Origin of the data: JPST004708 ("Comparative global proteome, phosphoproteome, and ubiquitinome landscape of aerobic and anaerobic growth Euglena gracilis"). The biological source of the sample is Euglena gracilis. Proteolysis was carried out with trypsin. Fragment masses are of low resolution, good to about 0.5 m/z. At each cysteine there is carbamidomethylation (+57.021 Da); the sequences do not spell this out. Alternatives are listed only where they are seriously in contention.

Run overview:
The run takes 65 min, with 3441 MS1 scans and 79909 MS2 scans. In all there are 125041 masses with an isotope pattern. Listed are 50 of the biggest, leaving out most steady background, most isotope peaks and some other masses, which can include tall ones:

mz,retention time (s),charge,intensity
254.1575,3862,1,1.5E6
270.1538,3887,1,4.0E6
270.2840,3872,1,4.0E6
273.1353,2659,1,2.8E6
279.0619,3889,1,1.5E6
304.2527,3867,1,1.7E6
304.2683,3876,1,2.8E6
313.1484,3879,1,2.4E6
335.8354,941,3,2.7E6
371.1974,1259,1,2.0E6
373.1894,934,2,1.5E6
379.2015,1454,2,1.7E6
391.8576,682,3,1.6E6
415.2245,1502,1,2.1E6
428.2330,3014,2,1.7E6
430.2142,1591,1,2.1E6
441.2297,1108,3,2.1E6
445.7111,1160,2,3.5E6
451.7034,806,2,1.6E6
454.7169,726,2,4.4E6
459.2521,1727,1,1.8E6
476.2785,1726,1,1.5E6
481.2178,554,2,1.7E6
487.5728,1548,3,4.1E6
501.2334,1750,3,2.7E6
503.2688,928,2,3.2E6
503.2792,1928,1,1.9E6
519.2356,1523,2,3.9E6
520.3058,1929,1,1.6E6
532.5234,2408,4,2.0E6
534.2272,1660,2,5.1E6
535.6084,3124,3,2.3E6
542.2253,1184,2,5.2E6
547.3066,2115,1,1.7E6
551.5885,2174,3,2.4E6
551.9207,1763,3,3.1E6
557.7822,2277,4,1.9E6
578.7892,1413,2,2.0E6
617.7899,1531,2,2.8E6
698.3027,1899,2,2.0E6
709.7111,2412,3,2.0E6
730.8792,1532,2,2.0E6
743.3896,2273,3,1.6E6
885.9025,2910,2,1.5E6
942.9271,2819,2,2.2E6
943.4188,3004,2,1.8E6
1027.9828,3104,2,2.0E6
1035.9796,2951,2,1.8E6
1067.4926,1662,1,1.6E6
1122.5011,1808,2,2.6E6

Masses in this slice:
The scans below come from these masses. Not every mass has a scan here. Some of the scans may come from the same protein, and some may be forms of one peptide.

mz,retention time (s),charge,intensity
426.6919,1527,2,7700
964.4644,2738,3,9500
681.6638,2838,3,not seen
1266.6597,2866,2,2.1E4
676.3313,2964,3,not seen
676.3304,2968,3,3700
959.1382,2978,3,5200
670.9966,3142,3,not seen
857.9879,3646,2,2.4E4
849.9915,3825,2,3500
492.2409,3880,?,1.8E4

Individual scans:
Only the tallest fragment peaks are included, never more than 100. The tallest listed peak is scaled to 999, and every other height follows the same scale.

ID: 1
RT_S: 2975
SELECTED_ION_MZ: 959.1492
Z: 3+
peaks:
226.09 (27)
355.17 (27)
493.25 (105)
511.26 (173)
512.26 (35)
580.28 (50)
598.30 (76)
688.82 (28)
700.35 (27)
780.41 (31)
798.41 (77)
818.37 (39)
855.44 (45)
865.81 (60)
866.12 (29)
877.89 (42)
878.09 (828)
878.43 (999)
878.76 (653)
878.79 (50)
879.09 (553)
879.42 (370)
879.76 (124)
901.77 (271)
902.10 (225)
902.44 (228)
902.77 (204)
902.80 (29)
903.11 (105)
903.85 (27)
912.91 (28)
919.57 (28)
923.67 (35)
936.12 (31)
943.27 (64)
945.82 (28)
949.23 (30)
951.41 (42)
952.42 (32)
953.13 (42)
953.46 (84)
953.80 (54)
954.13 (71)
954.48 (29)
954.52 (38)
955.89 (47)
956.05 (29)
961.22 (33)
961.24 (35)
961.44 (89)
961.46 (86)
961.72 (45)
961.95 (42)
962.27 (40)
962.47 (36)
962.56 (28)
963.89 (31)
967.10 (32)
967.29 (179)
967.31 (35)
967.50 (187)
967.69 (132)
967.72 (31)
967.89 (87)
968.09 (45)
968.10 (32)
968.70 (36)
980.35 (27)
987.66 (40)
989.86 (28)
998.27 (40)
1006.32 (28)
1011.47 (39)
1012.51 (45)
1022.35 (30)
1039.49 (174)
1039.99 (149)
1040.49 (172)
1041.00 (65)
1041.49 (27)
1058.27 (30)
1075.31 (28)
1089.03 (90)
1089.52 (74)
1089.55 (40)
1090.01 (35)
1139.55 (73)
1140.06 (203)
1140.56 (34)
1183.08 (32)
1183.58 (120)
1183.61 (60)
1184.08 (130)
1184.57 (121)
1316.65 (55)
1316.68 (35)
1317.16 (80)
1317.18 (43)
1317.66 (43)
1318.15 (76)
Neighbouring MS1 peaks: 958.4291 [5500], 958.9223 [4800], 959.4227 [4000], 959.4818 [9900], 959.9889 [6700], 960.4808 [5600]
Labelled peaks: y10 = 1011.47; y20(2+) = 961.44; y22(2+) = 1039.49; y25(2+) = 1183.08; y28(2+) = 1316.65; y28(3+) = 878.43; y29(3+) = 901.77; b6 = 511.26; b7 = 598.30; b9 = 798.41; b10 = 855.44; b26(2+) = 1184.08; b3-18 = 226.09; b6-18 = 493.25; y23(2+) or b24-18(2+) = 1089.03; prec-18(3+) = 953.46; b6 M+1 = 512.26
Best match: ATAPGLSTVGVVGMGAMGHGIAQMTAAAGYK
Confidence: 90%
Protein: 3-hydroxyacyl-CoA dehydrogenase (Q84T13, Euglena gracilis)

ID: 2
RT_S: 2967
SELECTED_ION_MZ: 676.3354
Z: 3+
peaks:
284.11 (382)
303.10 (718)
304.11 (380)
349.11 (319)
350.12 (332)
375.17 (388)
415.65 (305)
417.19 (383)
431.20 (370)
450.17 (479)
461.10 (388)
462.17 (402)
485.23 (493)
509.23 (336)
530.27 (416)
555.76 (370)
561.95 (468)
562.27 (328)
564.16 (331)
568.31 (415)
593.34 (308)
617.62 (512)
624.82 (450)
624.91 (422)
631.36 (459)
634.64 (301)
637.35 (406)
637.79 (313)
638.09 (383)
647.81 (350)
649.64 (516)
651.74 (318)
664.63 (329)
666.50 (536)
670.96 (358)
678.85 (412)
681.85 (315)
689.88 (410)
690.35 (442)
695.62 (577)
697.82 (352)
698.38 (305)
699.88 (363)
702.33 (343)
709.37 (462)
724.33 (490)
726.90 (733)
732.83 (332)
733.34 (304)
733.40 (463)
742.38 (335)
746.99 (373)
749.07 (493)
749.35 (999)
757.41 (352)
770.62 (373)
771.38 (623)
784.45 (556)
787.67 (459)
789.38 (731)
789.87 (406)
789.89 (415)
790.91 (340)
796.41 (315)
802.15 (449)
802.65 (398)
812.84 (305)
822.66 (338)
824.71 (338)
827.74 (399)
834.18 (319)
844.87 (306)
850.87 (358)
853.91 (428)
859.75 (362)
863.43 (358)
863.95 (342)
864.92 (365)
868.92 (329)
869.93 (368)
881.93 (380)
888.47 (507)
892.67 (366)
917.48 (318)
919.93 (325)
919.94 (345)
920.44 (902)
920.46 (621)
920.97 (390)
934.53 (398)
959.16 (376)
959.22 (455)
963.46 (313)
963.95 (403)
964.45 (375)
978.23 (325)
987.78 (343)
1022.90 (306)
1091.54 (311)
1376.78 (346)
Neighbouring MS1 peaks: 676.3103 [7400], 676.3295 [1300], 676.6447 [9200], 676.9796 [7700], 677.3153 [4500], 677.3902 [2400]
Labelled peaks: y6 = 749.35; y7 = 863.43; y10(2+) = 647.81; y12(2+) = 732.83; y13(2+) = 789.38; y15(2+) = 920.44; y16(2+) = 963.95; b3 = 303.10; b4 = 450.17; b7 = 733.40; b9(2+) = 509.23; b14(2+) = 802.15
Best match: TSNFLGLHFFNPVQMM(+15.99)K
Confidence: 50%
Alternatives: TSNFLGLHFFNPVQM(+15.99)MK (45%)
Same sequence; the site is what is uncertain.
Protein: 3-hydroxyacyl-CoA dehydrogenase (Q84T13, Euglena gracilis)

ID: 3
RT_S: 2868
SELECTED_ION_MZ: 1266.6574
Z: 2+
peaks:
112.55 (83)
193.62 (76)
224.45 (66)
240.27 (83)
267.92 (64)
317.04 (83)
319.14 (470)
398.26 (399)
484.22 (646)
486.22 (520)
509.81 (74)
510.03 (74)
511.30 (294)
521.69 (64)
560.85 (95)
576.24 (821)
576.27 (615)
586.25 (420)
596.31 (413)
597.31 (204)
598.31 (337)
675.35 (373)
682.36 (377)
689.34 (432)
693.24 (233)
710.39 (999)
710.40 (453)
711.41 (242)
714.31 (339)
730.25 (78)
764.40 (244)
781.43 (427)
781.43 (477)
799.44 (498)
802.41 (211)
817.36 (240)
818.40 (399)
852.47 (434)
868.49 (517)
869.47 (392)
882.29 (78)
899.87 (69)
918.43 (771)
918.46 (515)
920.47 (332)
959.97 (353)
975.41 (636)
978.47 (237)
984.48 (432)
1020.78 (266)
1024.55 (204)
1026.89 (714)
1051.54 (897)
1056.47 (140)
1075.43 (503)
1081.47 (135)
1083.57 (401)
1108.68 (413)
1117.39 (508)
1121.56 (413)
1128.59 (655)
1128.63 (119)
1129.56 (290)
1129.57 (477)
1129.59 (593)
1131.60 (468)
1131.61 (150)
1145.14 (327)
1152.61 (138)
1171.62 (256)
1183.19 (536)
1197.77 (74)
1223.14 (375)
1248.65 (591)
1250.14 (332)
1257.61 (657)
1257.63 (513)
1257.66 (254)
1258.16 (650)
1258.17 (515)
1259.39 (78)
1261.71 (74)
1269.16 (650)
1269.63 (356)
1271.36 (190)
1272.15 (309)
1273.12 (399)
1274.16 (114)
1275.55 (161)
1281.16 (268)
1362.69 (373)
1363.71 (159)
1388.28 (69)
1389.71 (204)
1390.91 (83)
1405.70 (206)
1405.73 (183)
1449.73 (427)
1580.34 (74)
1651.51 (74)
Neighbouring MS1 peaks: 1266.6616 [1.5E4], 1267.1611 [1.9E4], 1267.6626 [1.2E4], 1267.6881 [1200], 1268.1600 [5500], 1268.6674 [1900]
Labelled peaks: y3 = 319.14; y6 = 576.24; y7 = 689.34; y8 = 817.36; y9 = 918.43; y11 = 1128.59; y12 = 1275.55; y13 = 1362.69; y14 = 1449.73; b6 = 484.22; b7 = 597.31; b8 = 710.39; b9 = 781.43; b10 = 868.49; b12 = 1083.57; b8-17 = 693.24; b9-17 = 764.40; b13-18 = 1152.61; y13 M+1 = 1363.71
Best match: VAGANAILASNTSSFPITQLGEASGR
Confidence: 99%
Protein: 3-hydroxyacyl-CoA dehydrogenase (Q84T13, Euglena gracilis)

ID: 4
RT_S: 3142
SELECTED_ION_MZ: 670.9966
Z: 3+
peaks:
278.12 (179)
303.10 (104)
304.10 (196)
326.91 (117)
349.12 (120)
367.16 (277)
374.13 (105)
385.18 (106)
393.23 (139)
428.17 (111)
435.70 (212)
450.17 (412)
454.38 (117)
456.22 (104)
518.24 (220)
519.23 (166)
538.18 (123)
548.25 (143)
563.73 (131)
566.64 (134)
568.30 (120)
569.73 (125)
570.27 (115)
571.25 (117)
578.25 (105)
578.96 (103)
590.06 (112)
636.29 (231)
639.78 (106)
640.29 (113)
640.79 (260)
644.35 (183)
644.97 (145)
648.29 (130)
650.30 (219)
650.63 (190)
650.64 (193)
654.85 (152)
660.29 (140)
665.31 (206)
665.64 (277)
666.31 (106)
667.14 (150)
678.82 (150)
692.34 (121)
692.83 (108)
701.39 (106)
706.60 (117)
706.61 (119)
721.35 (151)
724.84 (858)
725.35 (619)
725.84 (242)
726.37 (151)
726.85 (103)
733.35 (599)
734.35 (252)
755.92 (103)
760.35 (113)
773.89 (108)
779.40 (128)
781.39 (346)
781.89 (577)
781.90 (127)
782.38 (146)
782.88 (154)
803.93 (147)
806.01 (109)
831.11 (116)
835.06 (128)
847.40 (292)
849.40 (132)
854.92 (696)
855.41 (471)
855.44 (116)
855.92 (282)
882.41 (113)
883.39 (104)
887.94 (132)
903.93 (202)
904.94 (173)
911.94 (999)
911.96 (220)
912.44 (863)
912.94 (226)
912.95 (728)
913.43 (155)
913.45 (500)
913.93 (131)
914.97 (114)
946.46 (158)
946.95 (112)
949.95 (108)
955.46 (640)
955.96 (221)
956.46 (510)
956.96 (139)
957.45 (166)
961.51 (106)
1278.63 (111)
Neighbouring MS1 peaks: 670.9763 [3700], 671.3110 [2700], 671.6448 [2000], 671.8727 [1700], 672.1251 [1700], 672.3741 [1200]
Labelled peaks: y2 = 278.12; y5 = 636.29; y7 = 847.40; y9(2+) = 571.25; y12(2+) = 724.84; y13(2+) = 781.89; y14(2+) = 854.92; y15(2+) = 911.94; y16(2+) = 955.46; b3 = 303.10; b4 = 450.17; b8(2+) = 435.70; y10(2+) or b11(2+) = 639.78; y6 or b7 = 733.35; y10 or b11 = 1278.63
Best match: TSNFLGLHFFNPVQMMK
Confidence: 99%
Protein: 3-hydroxyacyl-CoA dehydrogenase (Q84T13, Euglena gracilis)

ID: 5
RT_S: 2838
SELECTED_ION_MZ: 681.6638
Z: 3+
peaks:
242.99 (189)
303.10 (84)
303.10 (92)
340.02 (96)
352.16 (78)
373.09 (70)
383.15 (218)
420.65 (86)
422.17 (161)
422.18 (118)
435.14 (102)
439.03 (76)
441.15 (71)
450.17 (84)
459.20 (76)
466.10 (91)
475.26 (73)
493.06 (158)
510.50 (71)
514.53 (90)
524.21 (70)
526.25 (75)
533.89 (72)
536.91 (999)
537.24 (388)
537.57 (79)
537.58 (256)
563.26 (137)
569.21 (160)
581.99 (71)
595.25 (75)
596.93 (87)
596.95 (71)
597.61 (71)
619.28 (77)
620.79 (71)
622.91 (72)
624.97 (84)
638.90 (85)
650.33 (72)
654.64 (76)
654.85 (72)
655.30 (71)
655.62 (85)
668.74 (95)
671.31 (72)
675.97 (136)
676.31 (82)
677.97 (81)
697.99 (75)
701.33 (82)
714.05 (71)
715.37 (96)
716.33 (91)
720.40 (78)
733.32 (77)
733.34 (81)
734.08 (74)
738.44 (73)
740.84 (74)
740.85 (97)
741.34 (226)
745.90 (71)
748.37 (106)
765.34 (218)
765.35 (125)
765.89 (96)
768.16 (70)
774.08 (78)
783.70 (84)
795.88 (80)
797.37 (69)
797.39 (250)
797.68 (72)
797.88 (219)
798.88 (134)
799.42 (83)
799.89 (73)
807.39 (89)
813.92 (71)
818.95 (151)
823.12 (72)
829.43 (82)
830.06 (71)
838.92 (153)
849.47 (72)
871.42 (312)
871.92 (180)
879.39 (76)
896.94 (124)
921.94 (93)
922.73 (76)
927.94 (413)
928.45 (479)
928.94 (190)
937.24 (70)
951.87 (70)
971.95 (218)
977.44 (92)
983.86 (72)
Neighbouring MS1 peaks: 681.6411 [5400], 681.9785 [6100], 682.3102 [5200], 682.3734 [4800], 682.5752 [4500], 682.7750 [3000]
Against scan 4, this peptide measures about 32.00 Da heavier. Recurring here: that scan's b3 and b4. Shifted by that mass, divided by the ion's charge: that scan's y7 to 879.39, y12(2+) to 740.85, y13(2+) to 797.39, y14(2+) to 871.42.
Labelled peaks: y3 = 441.15; y4 = 569.21; y6 = 765.34; y7 = 879.39; y12(2+) = 740.85; y13(2+) = 797.39; y14(2+) = 871.42; y15(2+) = 928.45; b3 = 303.10; b4 = 450.17; b5 = 563.26; b7 = 733.34; b7-18 = 715.37; prec-18(3+) = 675.97
Best match: TSNFLGLHFFNPVQM(+15.99)M(+15.99)K
Confidence: 99%
Protein: 3-hydroxyacyl-CoA dehydrogenase (Q84T13, Euglena gracilis)

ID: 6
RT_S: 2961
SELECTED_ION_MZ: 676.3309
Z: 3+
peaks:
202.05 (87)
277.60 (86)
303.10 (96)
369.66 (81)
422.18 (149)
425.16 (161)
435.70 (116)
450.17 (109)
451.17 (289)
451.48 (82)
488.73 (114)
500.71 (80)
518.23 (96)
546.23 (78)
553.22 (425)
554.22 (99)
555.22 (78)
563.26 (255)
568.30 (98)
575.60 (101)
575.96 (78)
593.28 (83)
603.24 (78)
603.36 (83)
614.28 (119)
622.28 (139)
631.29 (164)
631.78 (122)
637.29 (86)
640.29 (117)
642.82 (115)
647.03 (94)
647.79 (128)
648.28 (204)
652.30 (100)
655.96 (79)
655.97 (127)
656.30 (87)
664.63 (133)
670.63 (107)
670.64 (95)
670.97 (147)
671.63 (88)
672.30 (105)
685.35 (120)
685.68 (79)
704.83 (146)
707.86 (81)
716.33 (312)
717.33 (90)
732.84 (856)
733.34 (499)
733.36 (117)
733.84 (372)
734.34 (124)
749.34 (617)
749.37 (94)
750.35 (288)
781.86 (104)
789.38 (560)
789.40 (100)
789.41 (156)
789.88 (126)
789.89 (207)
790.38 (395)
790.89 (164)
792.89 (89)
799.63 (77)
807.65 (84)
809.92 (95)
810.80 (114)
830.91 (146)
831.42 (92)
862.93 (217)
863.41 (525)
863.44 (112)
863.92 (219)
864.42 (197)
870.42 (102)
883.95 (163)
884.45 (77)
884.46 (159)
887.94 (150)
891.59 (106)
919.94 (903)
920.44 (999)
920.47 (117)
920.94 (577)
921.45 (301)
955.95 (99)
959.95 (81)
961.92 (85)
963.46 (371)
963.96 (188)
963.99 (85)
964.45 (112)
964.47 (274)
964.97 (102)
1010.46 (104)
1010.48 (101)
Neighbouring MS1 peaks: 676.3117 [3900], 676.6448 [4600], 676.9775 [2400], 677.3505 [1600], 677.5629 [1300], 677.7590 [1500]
Relative to scan 5, this peptide measures about 16.00 Da lighter. Recurring here: scan 5's b3, b4, b5 and b7. Moved by the same mass, divided by the ion's charge: that scan's y3 to 425.16, y4 to 553.22, y6 to 749.34, y7 to 863.41, y12(2+) to 732.84.
Labelled peaks: y3 = 425.16; y4 = 553.22; y5 = 652.30; y6 = 749.34; y7 = 863.41; y8 = 1010.46; y10(2+) = 647.79; y12(2+) = 732.84; y13(2+) = 789.38; y14(2+) = 862.93; y14(3+) = 575.96; y15(2+) = 920.44; y16(2+) = 963.46; b3 = 303.10; b4 = 450.17; b5 = 563.26; b7 = 733.34; b8 = 870.42; b8(2+) = 435.70; b5-17 = 546.23; b6-17 = 603.24; b7-17 = 716.33; y4 M+1 = 554.22; b7-17 M+1 = 717.33
Best match: TSNFLGLHFFNPVQM(+15.99)MK
Confidence: 55%
Alternatives: TSNFLGLHFFNPVQMM(+15.99)K (40%)
Same sequence; the site is what is uncertain.
Protein: 3-hydroxyacyl-CoA dehydrogenase (Q84T13, Euglena gracilis)

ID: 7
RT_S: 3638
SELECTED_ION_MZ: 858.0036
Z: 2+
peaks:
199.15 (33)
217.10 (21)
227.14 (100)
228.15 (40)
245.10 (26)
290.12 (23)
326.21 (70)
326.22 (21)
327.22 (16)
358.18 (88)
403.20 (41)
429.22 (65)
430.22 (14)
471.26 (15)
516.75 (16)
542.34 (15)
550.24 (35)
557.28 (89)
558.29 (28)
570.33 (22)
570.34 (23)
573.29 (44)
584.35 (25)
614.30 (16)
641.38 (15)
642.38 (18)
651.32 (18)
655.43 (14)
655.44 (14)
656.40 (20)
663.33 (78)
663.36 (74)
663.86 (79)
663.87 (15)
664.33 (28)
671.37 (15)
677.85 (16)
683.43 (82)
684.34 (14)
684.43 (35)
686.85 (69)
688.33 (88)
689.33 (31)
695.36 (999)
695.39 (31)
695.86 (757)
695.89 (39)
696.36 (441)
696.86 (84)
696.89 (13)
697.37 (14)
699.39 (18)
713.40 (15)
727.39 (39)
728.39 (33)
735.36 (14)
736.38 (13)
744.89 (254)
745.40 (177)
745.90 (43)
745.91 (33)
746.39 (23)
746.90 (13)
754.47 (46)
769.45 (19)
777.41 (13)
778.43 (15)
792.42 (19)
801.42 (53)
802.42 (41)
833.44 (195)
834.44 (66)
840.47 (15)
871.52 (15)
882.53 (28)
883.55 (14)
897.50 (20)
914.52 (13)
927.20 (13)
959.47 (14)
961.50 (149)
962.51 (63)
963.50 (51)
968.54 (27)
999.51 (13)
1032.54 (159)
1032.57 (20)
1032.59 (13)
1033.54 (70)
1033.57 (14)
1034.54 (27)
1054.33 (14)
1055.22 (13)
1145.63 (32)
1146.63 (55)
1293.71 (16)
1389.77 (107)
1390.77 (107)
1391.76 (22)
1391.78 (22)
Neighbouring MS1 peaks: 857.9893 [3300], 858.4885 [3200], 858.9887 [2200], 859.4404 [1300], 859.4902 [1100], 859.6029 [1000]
Labelled peaks: y2 = 290.12; y3 = 403.20; y4 = 550.24; y5 = 663.33; y7 = 833.44; y8 = 961.50; y9 = 1032.54; y10 = 1145.63; y10(2+) = 573.29; y12 = 1389.77; y12(2+) = 695.36; y13(2+) = 744.89; y14(2+) = 801.42; b2 = 227.14; b3 = 326.21; b5 = 570.34; b6 = 683.43; b7 = 754.47; b8 = 882.53; a2 = 199.15; b6 M+1 = 684.34; y7 M+1 = 834.44; b8 M+1 = 883.55; y8 M+1 = 962.51; y12 M+1 = 1390.77
Best match: LLVPFLAQGLLM(+15.99)LDR
Confidence: 99%
Protein: 3-hydroxyacyl-CoA dehydrogenase (Q84T13, Euglena gracilis)

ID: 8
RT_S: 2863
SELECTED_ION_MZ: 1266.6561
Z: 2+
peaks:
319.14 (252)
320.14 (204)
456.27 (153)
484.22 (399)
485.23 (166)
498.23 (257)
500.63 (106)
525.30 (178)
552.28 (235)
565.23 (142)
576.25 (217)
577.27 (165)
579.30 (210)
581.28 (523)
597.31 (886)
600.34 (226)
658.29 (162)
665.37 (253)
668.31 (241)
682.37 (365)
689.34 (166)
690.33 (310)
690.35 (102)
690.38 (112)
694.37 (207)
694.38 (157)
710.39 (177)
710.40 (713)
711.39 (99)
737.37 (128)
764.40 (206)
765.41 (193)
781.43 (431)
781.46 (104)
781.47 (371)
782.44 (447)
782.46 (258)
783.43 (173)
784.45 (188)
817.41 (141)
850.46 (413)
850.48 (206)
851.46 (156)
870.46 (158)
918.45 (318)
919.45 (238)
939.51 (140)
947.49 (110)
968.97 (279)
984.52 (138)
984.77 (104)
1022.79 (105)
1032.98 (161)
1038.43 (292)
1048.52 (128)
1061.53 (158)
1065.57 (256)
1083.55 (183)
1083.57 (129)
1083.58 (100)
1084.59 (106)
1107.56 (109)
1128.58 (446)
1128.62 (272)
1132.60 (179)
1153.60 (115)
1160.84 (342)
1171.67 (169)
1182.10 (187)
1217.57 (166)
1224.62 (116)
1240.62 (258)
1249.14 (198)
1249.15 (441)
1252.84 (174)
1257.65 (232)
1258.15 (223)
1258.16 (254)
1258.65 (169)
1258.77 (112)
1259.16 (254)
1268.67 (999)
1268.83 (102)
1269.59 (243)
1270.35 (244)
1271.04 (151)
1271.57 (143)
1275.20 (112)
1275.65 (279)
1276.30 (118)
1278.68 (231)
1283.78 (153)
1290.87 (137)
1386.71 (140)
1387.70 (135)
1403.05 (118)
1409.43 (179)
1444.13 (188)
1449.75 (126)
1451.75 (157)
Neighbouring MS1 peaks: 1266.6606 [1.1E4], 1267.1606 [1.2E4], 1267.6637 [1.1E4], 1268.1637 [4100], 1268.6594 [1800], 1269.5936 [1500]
The same precursor as scan 3 and at about the same time. The peaks in common include scan 3's y3, y6, y7, y8, y9, y11, y12 and y14.
Labelled peaks: y3 = 319.14; y6 = 576.25; y7 = 689.34; y8 = 817.41; y9 = 918.45; y11 = 1128.58; y12 = 1275.65; y14 = 1449.75; b6 = 484.22; b7 = 597.31; b8 = 710.40; b9 = 781.43; b12 = 1083.55; b7-18 = 579.30; b9-17 = 764.40; b10-18 = 850.46; b12-18 = 1065.57; b14-17 = 1240.62; b15-18 = 1386.71; a6 = 456.27; b6 M+1 = 485.23; b8 M+1 = 711.39; y9 M+1 = 919.45
Best match: VAGANAILASNTSSFPITQLGEASGR
Confidence: 99%
Protein: 3-hydroxyacyl-CoA dehydrogenase (Q84T13, Euglena gracilis)

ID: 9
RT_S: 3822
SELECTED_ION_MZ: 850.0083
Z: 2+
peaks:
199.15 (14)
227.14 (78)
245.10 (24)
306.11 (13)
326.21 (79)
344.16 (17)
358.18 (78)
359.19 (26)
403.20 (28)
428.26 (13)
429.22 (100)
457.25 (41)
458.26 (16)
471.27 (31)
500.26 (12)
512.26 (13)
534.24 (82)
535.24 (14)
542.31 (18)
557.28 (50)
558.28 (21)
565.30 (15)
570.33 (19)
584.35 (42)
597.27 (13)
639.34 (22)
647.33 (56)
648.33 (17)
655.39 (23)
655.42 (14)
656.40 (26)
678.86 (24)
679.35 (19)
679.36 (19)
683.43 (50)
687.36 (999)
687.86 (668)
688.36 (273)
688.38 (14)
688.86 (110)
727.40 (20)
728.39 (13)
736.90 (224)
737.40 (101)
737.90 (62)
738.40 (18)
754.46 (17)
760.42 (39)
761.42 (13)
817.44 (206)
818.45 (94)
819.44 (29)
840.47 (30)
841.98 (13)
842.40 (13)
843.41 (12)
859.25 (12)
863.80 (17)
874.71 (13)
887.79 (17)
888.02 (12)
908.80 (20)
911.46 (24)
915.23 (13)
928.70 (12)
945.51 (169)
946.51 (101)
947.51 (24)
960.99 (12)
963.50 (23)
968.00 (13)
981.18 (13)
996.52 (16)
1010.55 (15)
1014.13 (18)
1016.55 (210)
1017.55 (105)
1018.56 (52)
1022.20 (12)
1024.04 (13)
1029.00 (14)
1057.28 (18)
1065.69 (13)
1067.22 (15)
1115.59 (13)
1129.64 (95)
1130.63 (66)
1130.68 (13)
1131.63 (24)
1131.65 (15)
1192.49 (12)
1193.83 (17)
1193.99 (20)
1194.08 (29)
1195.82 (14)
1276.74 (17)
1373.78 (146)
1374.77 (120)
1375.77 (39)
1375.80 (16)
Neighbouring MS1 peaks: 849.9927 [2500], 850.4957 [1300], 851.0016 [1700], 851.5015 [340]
Against scan 7, the neutral mass is about 15.99 Da lighter. The peaks in common include that scan's b2, b3, b6 and y3. Moved by the same mass: scan 7's y4 to 534.24, y5 to 647.33, y7 to 817.44, y8 to 945.51, y9 to 1016.55.
Labelled peaks: y3 = 403.20; y4 = 534.24; y5 = 647.33; y6 = 760.42; y7 = 817.44; y8 = 945.51; y9 = 1016.55; y10 = 1129.64; y12 = 1373.78; y12(2+) = 687.36; y13(2+) = 736.90; b2 = 227.14; b3 = 326.21; b6 = 683.43; a6 = 655.39; a9 = 911.46; y4 M+1 = 535.24; y5 M+1 = 648.33; y6 M+1 = 761.42; y7 M+1 = 818.45; y8 M+1 = 946.51; y9 M+1 = 1017.55; y10 M+1 = 1130.63; y12 M+1 = 1374.77
Best match: LLVPFLAQGLLMLDR
Confidence: 99%
Protein: 3-hydroxyacyl-CoA dehydrogenase (Q84T13, Euglena gracilis)

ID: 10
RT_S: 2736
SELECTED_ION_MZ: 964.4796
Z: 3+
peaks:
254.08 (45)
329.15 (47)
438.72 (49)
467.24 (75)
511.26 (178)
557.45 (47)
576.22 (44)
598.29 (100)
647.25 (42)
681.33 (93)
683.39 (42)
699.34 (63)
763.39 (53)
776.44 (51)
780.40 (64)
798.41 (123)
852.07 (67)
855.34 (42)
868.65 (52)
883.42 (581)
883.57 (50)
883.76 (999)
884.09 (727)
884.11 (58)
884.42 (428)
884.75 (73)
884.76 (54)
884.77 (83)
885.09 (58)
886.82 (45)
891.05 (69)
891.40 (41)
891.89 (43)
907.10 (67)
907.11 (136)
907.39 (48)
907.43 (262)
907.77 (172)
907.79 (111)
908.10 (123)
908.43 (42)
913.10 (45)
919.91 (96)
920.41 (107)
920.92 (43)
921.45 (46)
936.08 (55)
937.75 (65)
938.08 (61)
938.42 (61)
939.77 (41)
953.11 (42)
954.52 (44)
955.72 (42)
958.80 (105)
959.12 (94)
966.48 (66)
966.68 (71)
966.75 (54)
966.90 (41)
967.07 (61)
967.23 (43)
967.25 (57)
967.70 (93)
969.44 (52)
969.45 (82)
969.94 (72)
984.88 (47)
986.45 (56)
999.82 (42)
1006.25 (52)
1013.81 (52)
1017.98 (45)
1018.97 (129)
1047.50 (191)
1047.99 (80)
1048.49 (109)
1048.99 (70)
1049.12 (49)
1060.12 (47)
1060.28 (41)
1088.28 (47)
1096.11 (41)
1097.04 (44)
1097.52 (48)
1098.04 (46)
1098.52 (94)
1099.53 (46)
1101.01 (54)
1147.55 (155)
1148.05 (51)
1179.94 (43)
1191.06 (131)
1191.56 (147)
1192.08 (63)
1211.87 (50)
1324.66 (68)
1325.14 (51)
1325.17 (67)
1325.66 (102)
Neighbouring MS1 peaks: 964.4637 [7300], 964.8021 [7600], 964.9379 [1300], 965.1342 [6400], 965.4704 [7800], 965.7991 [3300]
Against scan 1, the neutral mass is about 15.99 Da heavier. Shared peaks include that scan's b6, b7, b9 and b10. Shifted by that mass, divided by the ion's charge: that scan's y20(2+) to 969.45, y22(2+) to 1047.50, y25(2+) to 1191.56, y28(2+) to 1324.66, y28(3+) to 883.76.
Labelled peaks: y7 = 681.33; y18(2+) = 891.40; y19(2+) = 920.41; y20(2+) = 969.45; y21(2+) = 1018.97; y22(2+) = 1047.50; y25(2+) = 1191.56; y28(2+) = 1324.66; y28(3+) = 883.76; y29(3+) = 907.43; b6 = 511.26; b7 = 598.29; b8 = 699.34; b9 = 798.41; b10 = 855.34; b11 = 954.52; y9-18 = 938.42; b9-18 = 780.40; y24(2+) or b25-18(2+) = 1147.55; prec-18(3+) = 958.80
Best match: ATAPGLSTVGVVGMGAMGHGIAQM(+15.99)TAAAGYK
Confidence: 65%
Alternatives: ATAPGLSTVGVVGMGAM(+15.99)GHGIAQMTAAAGYK (15%); ATAPGLSTVGVVGM(+15.99)GAMGHGIAQMTAAAGYK (10%)
Same sequence; the site is what is uncertain.
Protein: 3-hydroxyacyl-CoA dehydrogenase (Q84T13, Euglena gracilis)

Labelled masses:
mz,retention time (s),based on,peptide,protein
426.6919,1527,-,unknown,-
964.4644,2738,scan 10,ATAPGLSTVGVVGMGAMGHGIAQM(+15.99)TAAAGYK (site uncertain),3-hydroxyacyl-CoA dehydrogenase (Q84T13)
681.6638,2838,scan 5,TSNFLGLHFFNPVQM(+15.99)M(+15.99)K,3-hydroxyacyl-CoA dehydrogenase (Q84T13)
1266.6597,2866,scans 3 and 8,VAGANAILASNTSSFPITQLGEASGR,3-hydroxyacyl-CoA dehydrogenase (Q84T13)
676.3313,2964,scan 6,TSNFLGLHFFNPVQM(+15.99)MK (site uncertain),3-hydroxyacyl-CoA dehydrogenase (Q84T13)
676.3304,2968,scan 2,TSNFLGLHFFNPVQMM(+15.99)K (site uncertain),3-hydroxyacyl-CoA dehydrogenase (Q84T13)
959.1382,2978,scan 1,ATAPGLSTVGVVGMGAMGHGIAQMTAAAGYK,3-hydroxyacyl-CoA dehydrogenase (Q84T13)
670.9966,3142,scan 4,TSNFLGLHFFNPVQMMK,3-hydroxyacyl-CoA dehydrogenase (Q84T13)
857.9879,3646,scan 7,LLVPFLAQGLLM(+15.99)LDR,3-hydroxyacyl-CoA dehydrogenase (Q84T13)
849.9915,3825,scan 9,LLVPFLAQGLLMLDR,3-hydroxyacyl-CoA dehydrogenase (Q84T13)
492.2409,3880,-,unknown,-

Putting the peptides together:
- Scans 1, 2, 3, 4, 5, 6, 7, 8, 9 and 10: 4 peptides of 3-hydroxyacyl-CoA dehydrogenase (Q84T13, Euglena gracilis). These scans cover residues 17-47, 134-176 and 219-233 of its 320 residues.